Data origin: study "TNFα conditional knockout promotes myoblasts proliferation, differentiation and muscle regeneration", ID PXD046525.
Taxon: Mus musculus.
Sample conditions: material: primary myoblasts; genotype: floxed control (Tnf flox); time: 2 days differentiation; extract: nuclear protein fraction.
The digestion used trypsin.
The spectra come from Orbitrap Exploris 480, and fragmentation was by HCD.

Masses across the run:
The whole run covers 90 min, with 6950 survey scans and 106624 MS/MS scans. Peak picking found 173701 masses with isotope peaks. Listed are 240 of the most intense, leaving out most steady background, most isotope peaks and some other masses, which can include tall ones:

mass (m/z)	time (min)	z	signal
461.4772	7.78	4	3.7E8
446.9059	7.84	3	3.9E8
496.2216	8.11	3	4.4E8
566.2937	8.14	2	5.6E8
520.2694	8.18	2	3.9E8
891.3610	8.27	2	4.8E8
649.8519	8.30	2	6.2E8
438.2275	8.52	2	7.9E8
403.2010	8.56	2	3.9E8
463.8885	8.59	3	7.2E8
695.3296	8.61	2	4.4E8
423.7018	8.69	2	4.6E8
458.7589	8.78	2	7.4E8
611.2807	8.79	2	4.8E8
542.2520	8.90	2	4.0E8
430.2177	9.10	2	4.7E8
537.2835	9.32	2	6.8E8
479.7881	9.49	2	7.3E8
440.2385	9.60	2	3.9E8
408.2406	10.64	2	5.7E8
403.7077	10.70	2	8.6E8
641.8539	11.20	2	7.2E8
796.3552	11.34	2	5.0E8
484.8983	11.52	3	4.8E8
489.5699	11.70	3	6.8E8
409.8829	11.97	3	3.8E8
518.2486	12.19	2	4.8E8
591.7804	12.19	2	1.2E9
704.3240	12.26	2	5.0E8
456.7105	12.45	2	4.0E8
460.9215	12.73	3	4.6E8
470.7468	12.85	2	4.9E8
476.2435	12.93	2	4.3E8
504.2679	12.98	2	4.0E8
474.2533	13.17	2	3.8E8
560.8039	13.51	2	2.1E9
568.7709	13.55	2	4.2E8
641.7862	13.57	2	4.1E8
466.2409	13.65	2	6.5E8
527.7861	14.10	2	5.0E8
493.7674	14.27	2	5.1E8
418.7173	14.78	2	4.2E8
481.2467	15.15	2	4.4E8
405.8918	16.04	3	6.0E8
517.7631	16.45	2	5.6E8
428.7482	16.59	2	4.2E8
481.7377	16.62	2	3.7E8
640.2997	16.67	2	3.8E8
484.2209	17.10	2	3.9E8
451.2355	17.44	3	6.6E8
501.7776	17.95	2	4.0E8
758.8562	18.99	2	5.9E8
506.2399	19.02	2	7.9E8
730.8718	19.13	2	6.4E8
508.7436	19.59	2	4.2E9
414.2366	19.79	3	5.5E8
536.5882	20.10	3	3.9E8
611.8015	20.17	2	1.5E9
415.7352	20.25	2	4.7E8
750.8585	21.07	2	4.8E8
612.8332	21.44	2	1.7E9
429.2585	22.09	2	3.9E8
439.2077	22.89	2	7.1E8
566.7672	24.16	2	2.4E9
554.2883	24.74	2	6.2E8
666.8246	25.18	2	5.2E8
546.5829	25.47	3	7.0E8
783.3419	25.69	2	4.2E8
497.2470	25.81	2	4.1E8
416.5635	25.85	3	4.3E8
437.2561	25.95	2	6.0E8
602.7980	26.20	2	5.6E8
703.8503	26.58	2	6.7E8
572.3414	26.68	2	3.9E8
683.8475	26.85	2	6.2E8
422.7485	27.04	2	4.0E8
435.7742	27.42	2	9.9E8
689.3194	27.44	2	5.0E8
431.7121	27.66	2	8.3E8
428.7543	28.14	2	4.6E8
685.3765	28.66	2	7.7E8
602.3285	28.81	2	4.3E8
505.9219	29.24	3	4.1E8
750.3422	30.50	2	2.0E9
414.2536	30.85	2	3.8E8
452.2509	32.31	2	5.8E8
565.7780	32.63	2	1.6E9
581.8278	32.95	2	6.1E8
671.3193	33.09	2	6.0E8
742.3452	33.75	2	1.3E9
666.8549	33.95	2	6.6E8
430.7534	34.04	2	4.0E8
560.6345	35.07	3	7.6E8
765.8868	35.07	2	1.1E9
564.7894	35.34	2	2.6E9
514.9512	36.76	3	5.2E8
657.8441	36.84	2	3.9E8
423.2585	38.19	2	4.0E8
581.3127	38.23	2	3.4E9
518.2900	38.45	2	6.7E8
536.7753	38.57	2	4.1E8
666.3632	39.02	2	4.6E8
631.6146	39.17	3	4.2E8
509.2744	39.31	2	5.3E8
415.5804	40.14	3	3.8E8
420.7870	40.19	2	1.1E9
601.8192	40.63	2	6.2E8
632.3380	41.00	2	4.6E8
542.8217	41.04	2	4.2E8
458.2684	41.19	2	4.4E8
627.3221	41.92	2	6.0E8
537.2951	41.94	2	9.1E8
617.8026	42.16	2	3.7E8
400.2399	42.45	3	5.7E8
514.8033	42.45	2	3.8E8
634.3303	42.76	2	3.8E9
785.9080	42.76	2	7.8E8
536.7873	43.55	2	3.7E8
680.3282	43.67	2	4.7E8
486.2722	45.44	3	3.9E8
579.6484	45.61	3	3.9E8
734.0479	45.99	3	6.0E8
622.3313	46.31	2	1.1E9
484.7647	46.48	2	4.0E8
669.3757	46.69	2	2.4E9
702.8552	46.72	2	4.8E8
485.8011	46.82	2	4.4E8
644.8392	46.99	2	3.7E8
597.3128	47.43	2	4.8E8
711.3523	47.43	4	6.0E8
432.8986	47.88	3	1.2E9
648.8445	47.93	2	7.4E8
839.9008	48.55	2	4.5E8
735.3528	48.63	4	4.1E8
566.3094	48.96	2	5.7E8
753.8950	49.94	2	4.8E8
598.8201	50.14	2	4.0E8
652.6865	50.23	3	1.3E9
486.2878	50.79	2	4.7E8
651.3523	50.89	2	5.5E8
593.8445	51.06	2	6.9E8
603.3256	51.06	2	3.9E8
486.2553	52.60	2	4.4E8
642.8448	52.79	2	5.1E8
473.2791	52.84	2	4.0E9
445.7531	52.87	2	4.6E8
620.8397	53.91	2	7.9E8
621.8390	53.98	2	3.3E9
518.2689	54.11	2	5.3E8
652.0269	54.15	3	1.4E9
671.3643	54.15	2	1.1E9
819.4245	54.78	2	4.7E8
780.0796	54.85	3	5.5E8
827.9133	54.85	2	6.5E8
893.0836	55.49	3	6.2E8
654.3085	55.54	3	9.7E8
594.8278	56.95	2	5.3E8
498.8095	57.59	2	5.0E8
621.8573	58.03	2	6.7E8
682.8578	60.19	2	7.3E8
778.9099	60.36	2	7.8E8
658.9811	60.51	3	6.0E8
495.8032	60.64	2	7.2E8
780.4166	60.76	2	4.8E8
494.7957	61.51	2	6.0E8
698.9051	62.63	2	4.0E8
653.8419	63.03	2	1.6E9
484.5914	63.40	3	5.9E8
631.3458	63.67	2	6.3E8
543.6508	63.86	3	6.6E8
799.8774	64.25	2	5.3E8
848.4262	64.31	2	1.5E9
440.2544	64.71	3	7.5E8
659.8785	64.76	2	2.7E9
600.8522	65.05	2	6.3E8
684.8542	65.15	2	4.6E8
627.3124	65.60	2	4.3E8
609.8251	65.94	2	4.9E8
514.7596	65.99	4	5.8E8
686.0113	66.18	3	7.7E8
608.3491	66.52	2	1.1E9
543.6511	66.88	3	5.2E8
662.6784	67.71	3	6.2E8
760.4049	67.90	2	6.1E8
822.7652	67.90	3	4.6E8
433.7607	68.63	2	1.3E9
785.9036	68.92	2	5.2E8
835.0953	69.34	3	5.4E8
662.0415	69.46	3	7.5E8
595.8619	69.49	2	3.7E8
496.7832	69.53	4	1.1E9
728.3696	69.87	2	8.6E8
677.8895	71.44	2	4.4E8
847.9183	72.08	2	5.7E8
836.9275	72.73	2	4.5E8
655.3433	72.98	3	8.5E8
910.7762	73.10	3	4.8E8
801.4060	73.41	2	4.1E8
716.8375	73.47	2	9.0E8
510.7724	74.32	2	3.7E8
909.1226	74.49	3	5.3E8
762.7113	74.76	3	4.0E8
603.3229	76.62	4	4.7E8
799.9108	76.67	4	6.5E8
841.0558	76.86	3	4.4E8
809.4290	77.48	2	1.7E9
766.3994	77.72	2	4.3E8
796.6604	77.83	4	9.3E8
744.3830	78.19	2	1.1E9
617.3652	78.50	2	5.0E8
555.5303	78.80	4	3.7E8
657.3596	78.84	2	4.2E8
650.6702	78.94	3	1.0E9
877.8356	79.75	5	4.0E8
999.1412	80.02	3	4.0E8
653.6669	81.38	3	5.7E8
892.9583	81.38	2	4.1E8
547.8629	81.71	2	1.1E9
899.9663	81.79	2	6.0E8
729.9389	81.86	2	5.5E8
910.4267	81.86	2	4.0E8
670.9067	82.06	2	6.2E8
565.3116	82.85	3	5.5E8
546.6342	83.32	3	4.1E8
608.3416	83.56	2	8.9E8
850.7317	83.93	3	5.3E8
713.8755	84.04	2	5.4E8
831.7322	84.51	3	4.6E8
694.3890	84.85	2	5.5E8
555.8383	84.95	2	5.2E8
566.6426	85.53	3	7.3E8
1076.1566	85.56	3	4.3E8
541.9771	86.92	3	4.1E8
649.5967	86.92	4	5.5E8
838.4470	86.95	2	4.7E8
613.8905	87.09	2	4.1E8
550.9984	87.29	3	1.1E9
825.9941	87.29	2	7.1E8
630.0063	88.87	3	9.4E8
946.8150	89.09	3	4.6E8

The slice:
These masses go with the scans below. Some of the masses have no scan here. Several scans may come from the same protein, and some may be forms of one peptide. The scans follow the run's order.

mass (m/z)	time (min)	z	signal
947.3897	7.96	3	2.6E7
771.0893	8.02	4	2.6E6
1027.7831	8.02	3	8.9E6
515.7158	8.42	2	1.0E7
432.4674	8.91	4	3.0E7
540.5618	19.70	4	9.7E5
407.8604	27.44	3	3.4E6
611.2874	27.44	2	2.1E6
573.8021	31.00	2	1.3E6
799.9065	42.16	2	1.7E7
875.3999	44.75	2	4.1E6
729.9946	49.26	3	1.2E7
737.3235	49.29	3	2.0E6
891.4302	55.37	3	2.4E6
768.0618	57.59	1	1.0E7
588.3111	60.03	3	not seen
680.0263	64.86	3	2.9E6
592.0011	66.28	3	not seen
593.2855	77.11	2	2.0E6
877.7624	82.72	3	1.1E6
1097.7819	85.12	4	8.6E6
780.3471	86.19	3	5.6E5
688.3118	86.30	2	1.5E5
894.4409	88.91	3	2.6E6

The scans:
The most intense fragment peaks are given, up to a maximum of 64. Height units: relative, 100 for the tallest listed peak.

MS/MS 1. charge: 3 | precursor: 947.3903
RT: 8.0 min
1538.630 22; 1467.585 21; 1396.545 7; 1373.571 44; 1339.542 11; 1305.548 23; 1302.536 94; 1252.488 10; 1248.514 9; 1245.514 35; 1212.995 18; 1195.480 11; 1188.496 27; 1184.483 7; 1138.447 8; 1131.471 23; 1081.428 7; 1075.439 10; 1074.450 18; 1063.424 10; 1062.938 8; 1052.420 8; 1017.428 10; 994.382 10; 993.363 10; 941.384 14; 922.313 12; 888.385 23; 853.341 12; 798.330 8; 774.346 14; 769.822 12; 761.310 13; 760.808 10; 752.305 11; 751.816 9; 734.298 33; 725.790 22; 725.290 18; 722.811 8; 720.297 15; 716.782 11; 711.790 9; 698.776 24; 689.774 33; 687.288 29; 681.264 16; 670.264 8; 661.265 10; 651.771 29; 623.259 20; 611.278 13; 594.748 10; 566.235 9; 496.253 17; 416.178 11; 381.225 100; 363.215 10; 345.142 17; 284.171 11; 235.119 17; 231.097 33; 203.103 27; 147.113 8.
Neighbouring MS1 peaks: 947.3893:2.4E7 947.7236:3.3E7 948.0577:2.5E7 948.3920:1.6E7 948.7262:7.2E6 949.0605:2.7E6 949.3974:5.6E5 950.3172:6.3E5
Likeliest peptide: TENAGDQHGGGGGGGSGAAGGGGGENYDDPHK
Probability: 99%
Matched peaks: y3 (381.225); y13 (1302.536); y14 (1373.571); y12 (1245.514); b2 (231.097); b17-H2O 2+ (689.774); b18 2+ (734.298); y13 2+ (651.771); y14 2+ (687.288); y11 (1188.496); a2 (203.103); b17 2+ (698.776); y7 (888.385); y10 (1131.471); y30 2+ (1305.548); b19 (1538.630); b18-NH3 2+ (725.790); b18 (1467.585); y12 2+ (623.259); b18-H2O 2+ (725.290); y28 2+ (1212.995); y9 (1074.450); y4 (496.253); int. PH (235.119); b3 (345.142); prec-H2O 3+ (941.384); y6 (774.346); y5 (611.278); b19-NH3 2+ (761.310); b8 (853.341); b19 2+ (769.822); y2 (284.171); b4 (416.178); b14 (1195.480); b16 (1339.542); b19-H2O 2+ (760.808); y8 (1017.428); y3-H2O (363.215); b15 (1252.488); y11 2+ (594.748); b12-H2O (1063.424); b16-H2O 2+ (661.265); y29 2+ (1248.514); y10 2+ (566.235); b20 2+ (798.330); b13 (1138.447); y1 (147.113); y25 2+ (1062.938); b16 2+ (670.264); y15 2+ (722.811); b12 (1081.428); b17 (1396.545); y27 2+ (1184.483)

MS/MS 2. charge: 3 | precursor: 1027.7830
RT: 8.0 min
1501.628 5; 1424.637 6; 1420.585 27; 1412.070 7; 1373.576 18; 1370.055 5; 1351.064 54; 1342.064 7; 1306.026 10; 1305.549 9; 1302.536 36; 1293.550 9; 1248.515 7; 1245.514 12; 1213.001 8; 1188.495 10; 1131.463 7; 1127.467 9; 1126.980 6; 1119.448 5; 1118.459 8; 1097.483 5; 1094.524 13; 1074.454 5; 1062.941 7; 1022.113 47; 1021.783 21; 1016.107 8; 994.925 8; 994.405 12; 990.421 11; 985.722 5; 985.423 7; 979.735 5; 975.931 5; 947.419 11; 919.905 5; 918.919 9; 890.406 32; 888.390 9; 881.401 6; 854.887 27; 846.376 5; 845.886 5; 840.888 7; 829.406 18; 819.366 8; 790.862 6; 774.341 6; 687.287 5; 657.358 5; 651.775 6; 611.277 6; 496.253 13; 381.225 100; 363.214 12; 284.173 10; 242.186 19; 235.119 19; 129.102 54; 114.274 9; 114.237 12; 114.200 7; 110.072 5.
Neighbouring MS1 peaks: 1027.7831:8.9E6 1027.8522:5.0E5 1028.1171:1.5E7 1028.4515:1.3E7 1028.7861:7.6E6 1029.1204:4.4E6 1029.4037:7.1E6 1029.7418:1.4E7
Compared with scan 1, the neutral mass is about 241.18 Da heavier. Shared peaks include that scan's y13, y13 2+, y14, y14 2+, y25 2+, y28 2+, y29 2+ and y30 2+. Shifted by that mass, divided by the ion's charge: scan 1's b4 to 657.358 (b6 here), b8 to 1094.524 (b10 here), b16 2+ to 790.862 (b18 2+ here), b17 2+ to 819.366 (b19 2+ here), b18 2+ to 854.887 (b20 2+ here).
Likeliest peptide: LKTENAGDQHGGGGGGGSGAAGGGGGENYDDPHK
Probability: 99%
Matched peaks: y3 (381.225); y1-H2O (129.102); b31 2+ (1351.064); prec-NH3 3+ (1022.113); y13 (1302.536); b21 2+ (890.406); b20 2+ (854.887); y32 2+ (1420.585); prec-H2O 3+ (1021.783); b2 (242.186); int. PH (235.119); b8 (829.406); y14 (1373.576); y4 (496.253); b10 (1094.524); y12 (1245.514); y24 2+ (994.405); y3-H2O (363.214); b23 2+ (947.419); y11 (1188.495); y2 (284.173); b22 2+ (918.919); b30 2+ (1293.550); y30 2+ (1305.549); y7 (888.390); y28 2+ (1213.001); b19 2+ (819.366); y26-NH3 2+ (1118.459); y32-NH3 2+ (1412.070); y25 2+ (1062.941); y24-H2O 2+ (985.423); y10 (1131.463); b31-H2O 2+ (1342.064); y29 2+ (1248.515); y26 2+ (1126.980); y6 (774.341); b18 2+ (790.862); y13 2+ (651.775); y5 (611.277); b21-H2O 2+ (881.401); y16 (1501.628); b24 2+ (975.931); b20-NH3 2+ (846.376); y31 2+ (1370.055); b27 2+ (1097.483); b6 (657.358); b20-H2O 2+ (845.886); y9 (1074.454); imm(H) (110.072); y14 2+ (687.287)

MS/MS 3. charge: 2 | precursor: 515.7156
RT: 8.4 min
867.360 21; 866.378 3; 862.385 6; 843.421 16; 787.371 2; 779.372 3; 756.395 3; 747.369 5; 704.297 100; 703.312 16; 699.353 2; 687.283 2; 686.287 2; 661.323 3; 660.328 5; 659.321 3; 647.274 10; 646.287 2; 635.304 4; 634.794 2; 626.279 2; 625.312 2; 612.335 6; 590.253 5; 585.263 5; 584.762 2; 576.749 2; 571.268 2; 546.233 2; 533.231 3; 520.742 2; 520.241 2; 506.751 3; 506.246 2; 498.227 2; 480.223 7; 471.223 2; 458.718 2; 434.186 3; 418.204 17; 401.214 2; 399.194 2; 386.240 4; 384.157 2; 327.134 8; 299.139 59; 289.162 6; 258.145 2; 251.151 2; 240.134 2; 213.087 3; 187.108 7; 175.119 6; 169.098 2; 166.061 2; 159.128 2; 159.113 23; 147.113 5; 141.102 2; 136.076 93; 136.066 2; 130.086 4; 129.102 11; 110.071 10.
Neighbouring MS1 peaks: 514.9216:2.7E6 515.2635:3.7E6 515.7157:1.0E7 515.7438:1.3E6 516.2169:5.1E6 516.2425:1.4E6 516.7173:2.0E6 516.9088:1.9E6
Likeliest peptide: YYGGGN(+0.98)EGGR
Probability: 99%
Matched peaks: y8 (704.297); imm(Y) (136.076); a2 (299.139); y9 (867.360); y4 (418.204); y7 (647.274); b2 (327.134); y3 (289.162); y1 (175.119); y6 (590.253); y5 (533.231); y9 2+ (434.186); b3 (384.157); y8-H2O (686.287)

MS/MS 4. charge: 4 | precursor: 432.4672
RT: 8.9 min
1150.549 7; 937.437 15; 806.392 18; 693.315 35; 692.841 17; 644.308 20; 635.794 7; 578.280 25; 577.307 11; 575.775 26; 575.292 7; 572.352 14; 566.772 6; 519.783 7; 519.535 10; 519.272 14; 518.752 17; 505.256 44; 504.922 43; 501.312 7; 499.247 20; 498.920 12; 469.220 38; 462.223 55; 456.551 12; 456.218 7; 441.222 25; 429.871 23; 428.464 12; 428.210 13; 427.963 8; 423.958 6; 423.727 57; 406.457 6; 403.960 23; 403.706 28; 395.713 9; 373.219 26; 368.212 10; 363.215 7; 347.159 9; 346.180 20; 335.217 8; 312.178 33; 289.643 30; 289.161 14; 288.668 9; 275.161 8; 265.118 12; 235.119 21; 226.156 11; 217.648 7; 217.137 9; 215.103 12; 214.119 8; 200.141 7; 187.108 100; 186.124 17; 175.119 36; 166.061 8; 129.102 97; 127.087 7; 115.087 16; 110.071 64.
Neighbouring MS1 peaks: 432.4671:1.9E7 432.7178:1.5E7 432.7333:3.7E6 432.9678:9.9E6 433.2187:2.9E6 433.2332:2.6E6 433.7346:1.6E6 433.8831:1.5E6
Likeliest peptide: DVKPHNVMIDHEHR
Probability: 99%
Matched peaks: a2 (187.108); imm(H) (110.071); y11 3+ (462.223); y12 3+ isotope (505.256); y12 3+ (504.922); y7 2+ (469.220); y1 (175.119); y5 (693.315); y2 (312.178); y4 2+ (289.643); y6 2+ (403.706); y9 2+ (575.775); y3 (441.222); y4 (578.280); y10 3+ (429.871); int. PH (235.119); b6 2+ (346.180); y10 2+ (644.308); y6 (806.392); y11 2+ (692.841); int. NV-CO (186.124); y8 2+ (518.752); y7 (937.437); b5 2+ (289.161); prec-NH3 4+ (428.210); b2 (215.103); prec-NH3 4+ isotope (428.464); int. KP (226.156); b5 (577.307); b7 2+ (395.713); y5 2+ (347.159); prec-H2O 4+ (427.963); int. NV (214.119); b10 2+ (575.292); y10-NH3 2+ (635.794); int. KPH (363.215); y9 (1150.549); b10-NH3 2+ (566.772)

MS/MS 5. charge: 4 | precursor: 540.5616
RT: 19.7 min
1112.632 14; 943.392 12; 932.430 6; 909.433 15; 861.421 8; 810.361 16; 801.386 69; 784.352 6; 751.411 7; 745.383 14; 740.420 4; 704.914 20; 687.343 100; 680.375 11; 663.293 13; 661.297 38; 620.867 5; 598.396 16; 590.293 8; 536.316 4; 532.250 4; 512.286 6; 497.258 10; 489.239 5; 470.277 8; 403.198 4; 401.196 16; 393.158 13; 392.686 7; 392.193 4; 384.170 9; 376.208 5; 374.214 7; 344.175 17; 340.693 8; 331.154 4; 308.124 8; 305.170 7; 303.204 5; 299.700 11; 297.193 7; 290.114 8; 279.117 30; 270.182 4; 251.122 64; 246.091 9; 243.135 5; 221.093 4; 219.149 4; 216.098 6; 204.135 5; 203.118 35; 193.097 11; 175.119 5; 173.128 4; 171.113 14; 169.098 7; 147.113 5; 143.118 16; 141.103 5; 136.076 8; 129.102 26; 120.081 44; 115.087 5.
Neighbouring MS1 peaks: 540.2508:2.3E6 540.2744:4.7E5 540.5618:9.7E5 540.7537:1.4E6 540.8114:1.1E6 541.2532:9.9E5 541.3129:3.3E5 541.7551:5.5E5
Likeliest peptide: SQKPAPAAPAKPGTSTAPVVVGK
Probability: 99%
Matched peaks: y1-H2O (129.102); y15 2+ (704.914); y6 (598.396); y12 (1112.632); y6 2+ (299.700); b7 (680.375); b7 2+ (340.693); y15 3+ (470.277); b6 2+ (305.170); b8 (751.411); b5 (512.286); b2 (216.098); y2 (204.135); y3 (303.204); y13 2+ (620.867); y1 (147.113); b8 2+ (376.208)
Probable second peptide in the scan: FMNPTDQAR (2+), giving y1 (175.119); b2 (279.117); y3 (374.214); b3 (393.158); y4 (489.239); y5 (590.293); y6 (687.343); y7 (801.386); y8 (932.430)

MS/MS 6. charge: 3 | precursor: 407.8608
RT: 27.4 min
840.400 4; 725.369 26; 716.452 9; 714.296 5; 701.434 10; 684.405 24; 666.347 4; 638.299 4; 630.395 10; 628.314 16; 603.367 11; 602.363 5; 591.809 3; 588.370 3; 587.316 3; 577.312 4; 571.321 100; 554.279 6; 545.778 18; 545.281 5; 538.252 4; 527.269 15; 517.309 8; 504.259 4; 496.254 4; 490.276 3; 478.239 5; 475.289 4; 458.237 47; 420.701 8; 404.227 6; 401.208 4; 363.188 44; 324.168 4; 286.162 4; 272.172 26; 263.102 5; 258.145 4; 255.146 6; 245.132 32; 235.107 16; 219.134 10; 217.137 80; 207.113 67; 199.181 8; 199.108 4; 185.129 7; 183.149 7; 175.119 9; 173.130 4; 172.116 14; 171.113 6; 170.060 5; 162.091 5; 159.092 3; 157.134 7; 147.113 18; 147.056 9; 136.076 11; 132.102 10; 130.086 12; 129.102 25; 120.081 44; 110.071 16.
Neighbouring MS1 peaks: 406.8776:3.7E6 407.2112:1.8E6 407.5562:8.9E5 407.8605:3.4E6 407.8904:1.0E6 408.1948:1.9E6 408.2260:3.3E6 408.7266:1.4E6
Likeliest peptide: SFFDPTSQHR
Probability: 99%
Matched peaks: a2 (207.113); imm(F) (120.081); y6 2+ (363.188); y6 (725.369); y5 (628.314); imm(H) (110.071); b2 (235.107); y4 (527.269); y1 (175.119); y7 2+ (420.701); y7 (840.400)

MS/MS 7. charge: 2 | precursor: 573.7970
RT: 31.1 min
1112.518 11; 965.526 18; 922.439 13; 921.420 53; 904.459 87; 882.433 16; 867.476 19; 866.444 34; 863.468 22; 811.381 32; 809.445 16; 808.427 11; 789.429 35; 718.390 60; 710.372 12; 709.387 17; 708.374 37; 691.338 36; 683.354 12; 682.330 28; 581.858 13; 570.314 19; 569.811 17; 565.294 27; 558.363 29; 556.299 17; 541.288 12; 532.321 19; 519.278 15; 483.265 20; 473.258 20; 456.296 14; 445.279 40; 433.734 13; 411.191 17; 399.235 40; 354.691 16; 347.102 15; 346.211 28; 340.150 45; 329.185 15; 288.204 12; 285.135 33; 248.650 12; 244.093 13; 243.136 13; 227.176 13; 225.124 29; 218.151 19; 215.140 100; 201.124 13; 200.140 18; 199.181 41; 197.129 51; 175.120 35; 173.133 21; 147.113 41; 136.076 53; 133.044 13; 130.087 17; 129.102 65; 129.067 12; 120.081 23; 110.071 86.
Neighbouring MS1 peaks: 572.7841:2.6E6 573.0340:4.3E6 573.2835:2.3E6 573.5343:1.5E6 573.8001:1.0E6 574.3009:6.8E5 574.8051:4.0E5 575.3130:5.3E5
Likeliest peptide: EIDAC(+57.02)IVQAK
Probability: 99%
Matched peaks: a2 (215.140); y8 (904.459); y1-H2O (129.102); y6 (718.390); b3-H2O (340.150); y1 (147.113); y4 (445.279); y7 (789.429); b2-H2O (225.124); y5 (558.363); y3 (346.211); y2 (218.151); y2-H2O (200.140); b4-H2O (411.191); y1-NH3 (130.087); int. DAC(+57.02) (347.102); y3-NH3 (329.185); b2 (243.136); imm(C(cam)) (133.044); y2-NH3 (201.124)

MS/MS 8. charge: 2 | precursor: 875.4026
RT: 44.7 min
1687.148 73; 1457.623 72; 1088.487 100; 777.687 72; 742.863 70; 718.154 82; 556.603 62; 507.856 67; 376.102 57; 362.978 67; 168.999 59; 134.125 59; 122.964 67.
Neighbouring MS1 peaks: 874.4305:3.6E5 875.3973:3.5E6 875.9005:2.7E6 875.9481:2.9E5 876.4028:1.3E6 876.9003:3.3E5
Likeliest peptide: EEYGENPLRDAEEAK
Probability: 60%
Matched peaks: b9 (1088.487)

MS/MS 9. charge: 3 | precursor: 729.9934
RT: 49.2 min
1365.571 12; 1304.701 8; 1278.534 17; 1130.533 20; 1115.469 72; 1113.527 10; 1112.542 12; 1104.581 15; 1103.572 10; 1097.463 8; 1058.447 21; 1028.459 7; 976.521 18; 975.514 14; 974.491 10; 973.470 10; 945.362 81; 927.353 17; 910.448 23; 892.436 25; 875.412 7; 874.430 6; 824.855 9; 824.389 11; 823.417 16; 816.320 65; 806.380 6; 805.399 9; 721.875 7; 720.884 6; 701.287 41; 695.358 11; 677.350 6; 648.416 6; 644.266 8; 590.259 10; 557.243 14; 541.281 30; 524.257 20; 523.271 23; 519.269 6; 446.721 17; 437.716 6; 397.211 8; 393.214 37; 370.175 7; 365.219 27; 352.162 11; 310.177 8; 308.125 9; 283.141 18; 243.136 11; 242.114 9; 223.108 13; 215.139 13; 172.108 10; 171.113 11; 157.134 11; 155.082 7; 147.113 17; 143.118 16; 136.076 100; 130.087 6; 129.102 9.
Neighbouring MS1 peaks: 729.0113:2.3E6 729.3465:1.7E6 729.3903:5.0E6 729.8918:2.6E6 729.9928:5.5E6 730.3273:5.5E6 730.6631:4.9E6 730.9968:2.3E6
Likeliest peptide: QPAIMPGQSYGLEDGSC(+57.02)SYK
Probability: 99%
Matched peaks: imm(Y) (136.076); y8 (945.362); y10 (1115.469); y7 (816.320); y6 (701.287); b4-NH3 (393.214); b5 (541.281); b9-H2O (892.436); b9 (910.448); b5-H2O (523.271); y9 (1058.447); b5-NH3 (524.257); b11 (1130.533); int. PGQ (283.141); y1 (147.113); y11 (1278.534); y8-H2O (927.353); int. GL-CO (143.118); b8 (823.417); y4 (557.243); int. LE-CO (215.139); y12 (1365.571); int. LE (243.136); b7 (695.358); int. GL (171.113); int. PGQSYG (590.259); int. SYG (308.125); y1-H2O (129.102); b8-H2O (805.399); y3 (397.211); y5 (644.266); y2 (310.177); y10-H2O (1097.463); int. PG (155.082); int. PGQS (370.175); y1-NH3 (130.087); b7-H2O (677.350); b8-NH3 (806.380)

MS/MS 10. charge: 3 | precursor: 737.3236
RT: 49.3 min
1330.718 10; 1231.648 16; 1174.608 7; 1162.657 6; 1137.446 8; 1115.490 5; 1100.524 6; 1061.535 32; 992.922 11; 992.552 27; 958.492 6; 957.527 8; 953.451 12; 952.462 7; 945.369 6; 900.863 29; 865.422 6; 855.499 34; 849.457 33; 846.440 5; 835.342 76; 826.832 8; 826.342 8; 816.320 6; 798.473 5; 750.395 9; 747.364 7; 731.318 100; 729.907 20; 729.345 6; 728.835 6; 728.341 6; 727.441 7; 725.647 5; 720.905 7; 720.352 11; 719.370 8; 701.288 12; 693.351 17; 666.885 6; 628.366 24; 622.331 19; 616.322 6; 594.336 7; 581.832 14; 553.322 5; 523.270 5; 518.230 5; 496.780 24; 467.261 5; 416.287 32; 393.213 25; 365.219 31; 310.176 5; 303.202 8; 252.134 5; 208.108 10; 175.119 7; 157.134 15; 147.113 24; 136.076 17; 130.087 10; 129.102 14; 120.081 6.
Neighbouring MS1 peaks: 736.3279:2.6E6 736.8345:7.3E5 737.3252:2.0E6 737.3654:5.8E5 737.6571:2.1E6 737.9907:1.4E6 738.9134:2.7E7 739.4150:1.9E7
Likeliest peptide: QPAIMPGQSYGLEDGSC(+57.02)SYK, carrying a sodium ion in place of a proton (+21.982 Da) at an undetermined site
Probability: 40%
Matched peaks: prec-H2O 3+ (731.318); y15 2+ (835.342); y16 2+ (900.863); b4-NH3 (393.213); y1 (147.113); imm(Y) (136.076); y1-H2O (129.102); y6 (701.288); y18 2+ (992.922); b2-H2O (208.108); y1-NH3 (130.087); y10 (1137.446); y15-H2O 2+ (826.342); y15-NH3 2+ (826.832); y7 (816.320); y2 (310.176); b5-H2O (523.270)

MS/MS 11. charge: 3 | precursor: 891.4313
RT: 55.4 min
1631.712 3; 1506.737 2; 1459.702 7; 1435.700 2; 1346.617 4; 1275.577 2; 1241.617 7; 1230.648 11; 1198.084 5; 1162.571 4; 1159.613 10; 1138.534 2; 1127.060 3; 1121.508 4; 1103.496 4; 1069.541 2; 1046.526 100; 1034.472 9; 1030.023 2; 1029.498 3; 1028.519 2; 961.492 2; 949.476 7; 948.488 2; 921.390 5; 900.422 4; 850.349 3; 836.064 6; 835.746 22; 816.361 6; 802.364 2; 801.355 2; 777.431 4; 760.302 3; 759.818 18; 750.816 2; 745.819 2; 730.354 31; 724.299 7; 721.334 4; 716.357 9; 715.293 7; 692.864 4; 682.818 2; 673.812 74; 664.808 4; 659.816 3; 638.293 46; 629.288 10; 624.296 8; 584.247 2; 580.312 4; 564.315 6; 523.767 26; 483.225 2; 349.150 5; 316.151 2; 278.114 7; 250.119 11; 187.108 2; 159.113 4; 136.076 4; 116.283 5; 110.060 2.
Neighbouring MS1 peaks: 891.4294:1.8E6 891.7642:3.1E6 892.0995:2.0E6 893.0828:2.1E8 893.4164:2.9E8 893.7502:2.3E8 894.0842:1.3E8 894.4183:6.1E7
Likeliest peptide: NYAADNQIYIAGHPAFVNYSTSQK
Probability: 90%
Matched peaks: a2 (250.119); b2 (278.114); y11 (1241.617); y22 2+ (1198.084); b3 (349.150); y21 2+ (1162.571); imm(Y) (136.076); y20 2+ (1127.060); y17 2+ (948.488); y14 (1506.737); y19 2+ (1069.541); y13 (1435.700)

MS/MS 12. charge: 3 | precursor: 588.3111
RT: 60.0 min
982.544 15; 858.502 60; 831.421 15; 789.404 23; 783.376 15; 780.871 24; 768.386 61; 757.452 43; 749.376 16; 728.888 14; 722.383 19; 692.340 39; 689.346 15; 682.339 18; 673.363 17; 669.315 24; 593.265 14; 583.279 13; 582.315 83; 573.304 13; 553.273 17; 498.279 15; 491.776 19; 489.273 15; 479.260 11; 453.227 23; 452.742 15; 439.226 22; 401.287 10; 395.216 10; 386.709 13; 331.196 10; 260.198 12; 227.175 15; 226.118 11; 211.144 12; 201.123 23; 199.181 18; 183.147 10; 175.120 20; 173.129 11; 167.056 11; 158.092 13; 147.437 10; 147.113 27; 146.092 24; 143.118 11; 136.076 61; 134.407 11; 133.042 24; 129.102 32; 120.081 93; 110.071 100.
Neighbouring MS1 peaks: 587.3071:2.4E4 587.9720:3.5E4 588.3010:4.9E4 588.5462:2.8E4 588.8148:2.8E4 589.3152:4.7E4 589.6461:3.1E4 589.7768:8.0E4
Likeliest peptide: no peptide assigned

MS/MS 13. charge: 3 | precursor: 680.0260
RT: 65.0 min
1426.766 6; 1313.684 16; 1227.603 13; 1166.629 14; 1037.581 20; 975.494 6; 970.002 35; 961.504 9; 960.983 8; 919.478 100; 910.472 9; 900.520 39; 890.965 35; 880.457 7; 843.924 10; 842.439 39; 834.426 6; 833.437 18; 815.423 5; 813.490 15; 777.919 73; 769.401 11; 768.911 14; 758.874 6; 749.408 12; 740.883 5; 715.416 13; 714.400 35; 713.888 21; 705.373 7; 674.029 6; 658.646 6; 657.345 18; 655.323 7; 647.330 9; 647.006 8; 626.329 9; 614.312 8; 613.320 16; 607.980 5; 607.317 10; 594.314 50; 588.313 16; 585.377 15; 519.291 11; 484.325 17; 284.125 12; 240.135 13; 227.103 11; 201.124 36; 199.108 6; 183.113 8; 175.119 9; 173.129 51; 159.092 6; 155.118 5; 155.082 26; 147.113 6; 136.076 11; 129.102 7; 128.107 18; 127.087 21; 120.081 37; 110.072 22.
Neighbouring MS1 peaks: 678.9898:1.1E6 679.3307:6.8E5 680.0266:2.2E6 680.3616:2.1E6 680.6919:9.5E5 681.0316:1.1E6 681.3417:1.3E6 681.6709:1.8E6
Likeliest peptide: VTGPEGALFEHSVETPLVR
Probability: 99%
Matched peaks: y17 2+ (919.478); y14 2+ (777.919); a2 (173.129); y16 3+ (594.314); y15 2+ (842.439); y8 (900.520); imm(F) (120.081); b2 (201.124); y18 2+ (970.002); y16 2+ (890.965); int. GP (155.082); imm(H) (110.072); int. GP-CO (127.087); y12 2+ (713.888); y9 (1037.581); y15-H2O 2+ (833.437); y11 2+ (657.345); y4 (484.325); y11 (1313.684); y17 3+ (613.320); y7 (813.490); y5 (585.377); y10 (1166.629); y14-H2O 2+ (768.911); b3-H2O (240.135); y13 2+ (749.408); int. GPE (284.125); int. PE (227.103); y14-NH3 2+ (769.401); y9 2+ (519.291); y17-H2O 2+ (910.472); y1 (175.119); b2-H2O (183.113); y18 3+ (647.006); y12-NH3 2+ (705.373); int. TP (199.108); y12 (1426.766); prec-H2O 3+ (674.029)

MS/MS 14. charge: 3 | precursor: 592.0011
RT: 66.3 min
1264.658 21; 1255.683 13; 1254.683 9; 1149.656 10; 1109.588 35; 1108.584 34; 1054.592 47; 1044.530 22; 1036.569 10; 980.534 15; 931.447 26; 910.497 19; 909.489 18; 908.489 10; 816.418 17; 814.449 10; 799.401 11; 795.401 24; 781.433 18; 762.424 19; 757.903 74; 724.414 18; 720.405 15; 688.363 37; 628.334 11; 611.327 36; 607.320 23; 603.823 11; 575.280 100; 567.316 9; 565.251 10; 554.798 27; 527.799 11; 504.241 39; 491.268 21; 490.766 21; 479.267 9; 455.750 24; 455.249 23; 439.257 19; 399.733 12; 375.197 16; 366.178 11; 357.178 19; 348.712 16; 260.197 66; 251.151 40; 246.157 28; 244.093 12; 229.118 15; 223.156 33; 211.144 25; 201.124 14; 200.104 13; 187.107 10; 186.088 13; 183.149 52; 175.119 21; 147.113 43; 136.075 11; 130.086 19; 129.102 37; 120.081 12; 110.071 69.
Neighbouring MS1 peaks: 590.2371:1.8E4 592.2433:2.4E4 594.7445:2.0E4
Likeliest peptide: HLDLQLPSLRPEDLK
Probability: 99%
Matched peaks: b13 2+ (757.903); imm(H) (110.071); y2 (260.197); y9 (1054.592); y1 (147.113); b2 (251.151); y1-H2O (129.102); a2 (223.156); b5 (607.320); y13 2+ (762.424); y1-NH3 (130.086); int. DLQ (357.178); b6 (720.405); y9 2+ (527.799); b3 (366.178); b14 2+ (814.449); y10-H2O (1149.656); b4 (479.267)

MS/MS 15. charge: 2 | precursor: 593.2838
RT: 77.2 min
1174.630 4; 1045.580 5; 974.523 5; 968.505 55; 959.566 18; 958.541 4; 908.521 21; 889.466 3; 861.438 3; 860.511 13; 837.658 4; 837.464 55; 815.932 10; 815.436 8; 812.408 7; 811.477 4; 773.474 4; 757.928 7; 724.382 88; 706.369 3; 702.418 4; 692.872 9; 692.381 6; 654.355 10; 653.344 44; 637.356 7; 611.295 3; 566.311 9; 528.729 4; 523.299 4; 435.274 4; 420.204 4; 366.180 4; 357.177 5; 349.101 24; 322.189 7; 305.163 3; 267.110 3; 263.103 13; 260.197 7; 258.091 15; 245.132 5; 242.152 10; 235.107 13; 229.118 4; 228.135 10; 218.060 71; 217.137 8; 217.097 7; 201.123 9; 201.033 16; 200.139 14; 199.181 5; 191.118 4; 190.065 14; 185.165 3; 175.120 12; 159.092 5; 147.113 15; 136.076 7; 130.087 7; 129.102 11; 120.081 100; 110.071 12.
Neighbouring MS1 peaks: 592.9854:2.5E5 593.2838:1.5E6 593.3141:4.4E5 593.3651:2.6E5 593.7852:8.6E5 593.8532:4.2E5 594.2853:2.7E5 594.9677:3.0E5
Likeliest peptide: GC(+57.02)MLASMIFR
Probability: 99%
Matched peaks: imm(F) (120.081); y6 (724.382); b2 (218.060); y7 (837.464); y8 (968.505); y5 (653.344); b3 (349.101); a2 (190.065); y1 (175.120); y4 (566.311); int. ML-CO (217.137); y2 (322.189); int. ML (245.132); y3 (435.274); y2-NH3 (305.163); y6-H2O (706.369)

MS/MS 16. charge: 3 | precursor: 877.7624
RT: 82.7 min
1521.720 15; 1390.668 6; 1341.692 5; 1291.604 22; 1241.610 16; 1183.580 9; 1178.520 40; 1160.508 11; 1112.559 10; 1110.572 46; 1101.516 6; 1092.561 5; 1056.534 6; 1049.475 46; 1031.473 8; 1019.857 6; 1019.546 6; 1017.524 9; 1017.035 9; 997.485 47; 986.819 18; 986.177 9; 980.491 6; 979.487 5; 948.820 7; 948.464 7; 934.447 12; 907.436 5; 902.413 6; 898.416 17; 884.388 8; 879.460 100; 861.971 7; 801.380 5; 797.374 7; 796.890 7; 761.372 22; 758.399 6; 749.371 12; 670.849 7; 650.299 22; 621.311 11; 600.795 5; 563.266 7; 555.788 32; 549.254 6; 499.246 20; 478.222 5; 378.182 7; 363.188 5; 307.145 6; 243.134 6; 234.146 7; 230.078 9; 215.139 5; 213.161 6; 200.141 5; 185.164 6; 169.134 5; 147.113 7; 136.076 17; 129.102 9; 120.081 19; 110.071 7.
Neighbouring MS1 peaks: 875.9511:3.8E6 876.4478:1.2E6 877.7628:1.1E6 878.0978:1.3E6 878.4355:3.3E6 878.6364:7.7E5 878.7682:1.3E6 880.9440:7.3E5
Likeliest peptide: TPEIQEEAVLMVLEN(+0.98)GQVSAEESK
Probability: 99%
Matched peaks: b9 (997.485); b10 (1110.572); y10 (1049.475); y11 (1178.520); y12 (1291.604); y6 (650.299); b8 (898.416); b11 (1241.610); y14 (1521.720); y9 (934.447); y7 (749.371); y11-H2O (1160.508); y1-H2O (129.102); y10-H2O (1031.473); y1 (147.113); y5 (563.266); y2 (234.146); int. VL-CO (185.164); int. VL (213.161); y13 (1390.668); int. EI (243.134); y3 (363.188); b10-H2O (1092.561); int. EI-CO (215.139)

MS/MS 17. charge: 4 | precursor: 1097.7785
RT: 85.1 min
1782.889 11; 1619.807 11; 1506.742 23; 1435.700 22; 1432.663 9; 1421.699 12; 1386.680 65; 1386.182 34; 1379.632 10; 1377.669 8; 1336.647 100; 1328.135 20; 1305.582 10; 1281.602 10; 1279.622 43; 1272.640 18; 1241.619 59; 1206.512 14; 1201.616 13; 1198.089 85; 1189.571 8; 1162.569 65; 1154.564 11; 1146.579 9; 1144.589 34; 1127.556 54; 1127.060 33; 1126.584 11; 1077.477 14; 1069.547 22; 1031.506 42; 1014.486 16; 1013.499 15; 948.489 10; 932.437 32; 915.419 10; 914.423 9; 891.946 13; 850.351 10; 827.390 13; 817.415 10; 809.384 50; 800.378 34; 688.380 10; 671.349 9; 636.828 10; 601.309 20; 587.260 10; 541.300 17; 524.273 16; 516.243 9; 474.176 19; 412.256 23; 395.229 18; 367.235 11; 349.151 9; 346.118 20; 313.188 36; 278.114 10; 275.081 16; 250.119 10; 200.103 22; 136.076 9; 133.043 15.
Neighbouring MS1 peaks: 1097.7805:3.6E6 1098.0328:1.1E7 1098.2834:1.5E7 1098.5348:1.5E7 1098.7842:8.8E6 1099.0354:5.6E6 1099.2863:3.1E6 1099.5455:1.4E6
Relative to scan 11, this peptide measures about 1715.81 Da heavier. Recurring here: scan 11's y11, y13, y14, y17 2+, y19 2+, y20 2+, y21 2+ and y22 2+.
Likeliest peptide: QALVEFEDVLGAC(+57.02)NAVNYAADNQIYIAGHPAFVNYSTSQK
Probability: 99%
Matched peaks: y24 2+ (1336.647); y22 2+ (1198.089); y21 2+ (1162.569); y25 2+ isotope (1386.680); y11 (1241.619); b10-NH3 (1127.556); y7-H2O (809.384); y23 2+ (1279.622); b9 (1031.506); b3 (313.188); b7-NH3 (800.378); y25 2+ (1386.182); b10 (1144.589); y20 2+ (1127.060); b8 (932.437); y14 (1506.742); b4 (412.256); y19 2+ (1069.547); b2 (200.103); y13 (1435.700); int. AC(+57.02)N (346.118); y24-NH3 2+ (1328.135); b12 (1272.640); b4-NH3 (395.229); b5 (541.300); int. C(+57.02)N (275.081); b5-NH3 (524.273); b9-NH3 (1014.486); b9-H2O (1013.499); imm(C(cam)) (133.043); y16 2+ (891.946); b11 (1201.616); y7 (827.390); y26 2+ (1421.699); y16 (1782.889); y15 (1619.807); b10-H2O (1126.584); int. NY-CO (250.119); int. NY (278.114); b7 (817.415); b8-NH3 (915.419); y17 2+ (948.489); b6-NH3 (671.349); imm(Y) (136.076); b8-H2O (914.423); int. NYA (349.151); y25-NH3 2+ (1377.669); y22-NH3 2+ (1189.571)

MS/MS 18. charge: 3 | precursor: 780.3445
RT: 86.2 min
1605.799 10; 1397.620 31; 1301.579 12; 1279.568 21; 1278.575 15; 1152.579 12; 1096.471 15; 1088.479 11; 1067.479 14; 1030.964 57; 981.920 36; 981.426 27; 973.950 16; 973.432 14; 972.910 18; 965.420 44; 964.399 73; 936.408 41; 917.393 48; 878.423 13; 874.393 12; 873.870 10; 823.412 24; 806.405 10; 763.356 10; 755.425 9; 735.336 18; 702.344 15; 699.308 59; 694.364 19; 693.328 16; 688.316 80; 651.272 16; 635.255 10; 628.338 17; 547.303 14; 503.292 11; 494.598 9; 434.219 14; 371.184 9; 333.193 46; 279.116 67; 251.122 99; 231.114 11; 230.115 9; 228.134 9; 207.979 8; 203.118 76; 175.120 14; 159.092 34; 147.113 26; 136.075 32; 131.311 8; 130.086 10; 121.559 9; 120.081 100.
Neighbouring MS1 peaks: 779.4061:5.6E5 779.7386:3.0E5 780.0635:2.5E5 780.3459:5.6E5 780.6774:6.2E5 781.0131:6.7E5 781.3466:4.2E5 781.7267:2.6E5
Likeliest peptide: FMVQSMFAPPDTSDMEAVWK with a sodium ion in place of a proton (+21.982 Da); the site is not settled
Probability: 90%
Matched peaks: imm(F) (120.081); a2 (251.122); b2 (279.116); y12 2+ (699.308); y18 2+ (1030.964); y16 2+ (917.393); y2 (333.193); y17 2+ isotope (981.920); imm(W) (159.092); y12 (1397.620); y17 2+ (981.426); y1 (147.113); y17-NH3 2+ (972.910); y19 2+ (1096.471); y7 (878.423); y4 (503.292); y1-NH3 (130.086); y15 2+ (873.870); int. VQ (228.134)

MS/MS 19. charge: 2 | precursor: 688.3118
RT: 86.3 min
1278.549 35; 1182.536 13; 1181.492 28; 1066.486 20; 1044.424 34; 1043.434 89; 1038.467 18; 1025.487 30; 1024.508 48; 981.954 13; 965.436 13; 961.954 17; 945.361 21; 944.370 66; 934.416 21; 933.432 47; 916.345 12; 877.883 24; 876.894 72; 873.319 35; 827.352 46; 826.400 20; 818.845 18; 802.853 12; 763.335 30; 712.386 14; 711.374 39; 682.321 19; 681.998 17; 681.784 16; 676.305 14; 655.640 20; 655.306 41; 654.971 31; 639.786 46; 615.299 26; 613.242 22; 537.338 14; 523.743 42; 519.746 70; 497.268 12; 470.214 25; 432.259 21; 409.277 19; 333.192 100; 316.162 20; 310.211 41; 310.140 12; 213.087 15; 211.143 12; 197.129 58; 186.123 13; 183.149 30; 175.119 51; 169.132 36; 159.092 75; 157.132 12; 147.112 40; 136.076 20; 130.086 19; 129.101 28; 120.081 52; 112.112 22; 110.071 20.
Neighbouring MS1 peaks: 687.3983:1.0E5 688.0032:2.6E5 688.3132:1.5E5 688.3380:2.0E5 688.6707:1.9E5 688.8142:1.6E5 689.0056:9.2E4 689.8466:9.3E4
Likeliest peptide: PPDTSDMEAVWK
Probability: 99%
Matched peaks: y2 (333.192); b10 (1043.434); imm(W) (159.092); b9 (944.370); y11 2+ (639.786); y1 (147.112); b8 (873.319); y11 (1278.549); y1-H2O (129.101); y10 (1181.492); b6 (613.242); y3 (432.259); y2-NH3 (316.162); y9 (1066.486); y1-NH3 (130.086); y8 (965.436); b3 (310.140)

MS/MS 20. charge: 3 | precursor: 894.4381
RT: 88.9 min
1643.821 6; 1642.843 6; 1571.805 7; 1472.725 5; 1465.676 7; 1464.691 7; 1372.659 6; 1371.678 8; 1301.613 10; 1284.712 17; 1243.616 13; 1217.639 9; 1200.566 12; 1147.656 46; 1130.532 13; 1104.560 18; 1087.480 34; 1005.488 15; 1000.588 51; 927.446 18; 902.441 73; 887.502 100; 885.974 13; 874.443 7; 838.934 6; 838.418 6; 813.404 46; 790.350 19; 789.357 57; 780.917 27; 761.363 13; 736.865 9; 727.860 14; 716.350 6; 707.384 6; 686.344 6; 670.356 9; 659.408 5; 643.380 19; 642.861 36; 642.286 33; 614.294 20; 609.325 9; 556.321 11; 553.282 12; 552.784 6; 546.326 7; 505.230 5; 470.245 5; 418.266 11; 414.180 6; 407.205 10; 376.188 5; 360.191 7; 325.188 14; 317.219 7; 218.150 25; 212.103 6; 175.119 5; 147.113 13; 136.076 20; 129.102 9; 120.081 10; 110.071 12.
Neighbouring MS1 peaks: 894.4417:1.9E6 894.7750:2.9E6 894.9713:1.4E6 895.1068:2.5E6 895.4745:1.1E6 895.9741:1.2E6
Likeliest peptide: NPIYSITTDVLYTIC(+57.02)NPC(+57.02)GPVQR
Probability: 99%
Matched peaks: y7 (813.404); y9 (1087.480); imm(Y) (136.076); y8 (927.446); b10 (1104.560); b9 (1005.488); b3 (325.188); y10 (1200.566); y5 (556.321); y7 2+ (407.205); y11 (1301.613); b11 (1217.639); b6-H2O (670.356); b2 (212.103); int. C(+57.02)GPV (414.180); y6 (716.350); b4-H2O (470.245); y1 (175.119)

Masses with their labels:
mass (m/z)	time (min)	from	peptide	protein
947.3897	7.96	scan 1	TENAGDQHGGGGGGGSGAAGGGGGENYDDPHK	Hnrnpl
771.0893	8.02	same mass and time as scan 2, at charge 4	LKTENAGDQHGGGGGGGSGAAGGGGGENYDDPHK	Hnrnpl
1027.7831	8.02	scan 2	LKTENAGDQHGGGGGGGSGAAGGGGGENYDDPHK	Hnrnpl
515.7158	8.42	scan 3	YYGGGN(+0.98)EGGR	Hnrnpl
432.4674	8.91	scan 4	DVKPHNVMIDHEHR	Csnk2a1
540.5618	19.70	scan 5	SQKPAPAAPAKPGTSTAPVVVGK	a variant or close relative of Kifc1
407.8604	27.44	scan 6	SFFDPTSQHR	Zc3hc1
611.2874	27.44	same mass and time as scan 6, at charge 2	SFFDPTSQHR	Zc3hc1
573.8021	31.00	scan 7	EIDAC(+57.02)IVQAK	Reep4
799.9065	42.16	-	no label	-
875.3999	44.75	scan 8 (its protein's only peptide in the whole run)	EEYGENPLRDAEEAK (uncertain)	Dusp22, if the peptide is right (rests on one peptide)
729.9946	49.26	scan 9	QPAIMPGQSYGLEDGSC(+57.02)SYK	Hnrnpl
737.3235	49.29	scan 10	QPAIMPGQSYGLEDGSC(+57.02)SYK with a sodium ion in place of a proton (+21.982 Da); the site is not settled (only a guess)	Hnrnpl, if the peptide is right
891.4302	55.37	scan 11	NYAADNQIYIAGHPAFVNYSTSQK	Hnrnpl
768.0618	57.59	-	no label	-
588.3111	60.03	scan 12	no label	-
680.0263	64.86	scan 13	VTGPEGALFEHSVETPLVR	Sgcg
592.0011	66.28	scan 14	HLDLQLPSLRPEDLK	Zc3hc1
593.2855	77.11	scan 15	GC(+57.02)MLASMIFR	Csnk2a1 (or a close relative)
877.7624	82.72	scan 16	TPEIQEEAVLMVLEN(+0.98)GQVSAEESK	Cald1
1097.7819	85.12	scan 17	QALVEFEDVLGAC(+57.02)NAVNYAADNQIYIAGHPAFVNYSTSQK	Hnrnpl
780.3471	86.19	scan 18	FMVQSMFAPPDTSDMEAVWK + a sodium ion in place of a proton (+21.982 Da) (site open)	Vapb
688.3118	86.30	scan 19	PPDTSDMEAVWK	Vapb
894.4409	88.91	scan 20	NPIYSITTDVLYTIC(+57.02)NPC(+57.02)GPVQR	Hnrnpl

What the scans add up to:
- Scans 1, 2, 3, 9, 11, 17 and 20: 7 peptides of Heterogeneous nuclear ribonucleoprotein L (Hnrnpl, Q8R081). These scans cover residues 47-56, 61-94, 136-175, 198-220 and 453-472 of its 586 residues. Scan 10 may belong here too.
- Scans 4 and 15: 2 peptides of Casein kinase II subunit alpha (Csnk2a1, Q60737). These scans cover residues 156-169 and 219-228 of its 391 residues. 1 of the peptides could also come from a close relative.
- Scans 6 and 14: 2 peptides of Zinc finger C3HC-type protein 1 (Zc3hc1, Q80YV2). These scans cover residues 191-205 and 416-425 of its 501 residues.
- Scans 18 and 19: 2 peptides of Vesicle-associated membrane protein-associated protein B (Vapb, Q9QY76). These scans cover residues 88-107 of its 243 residues.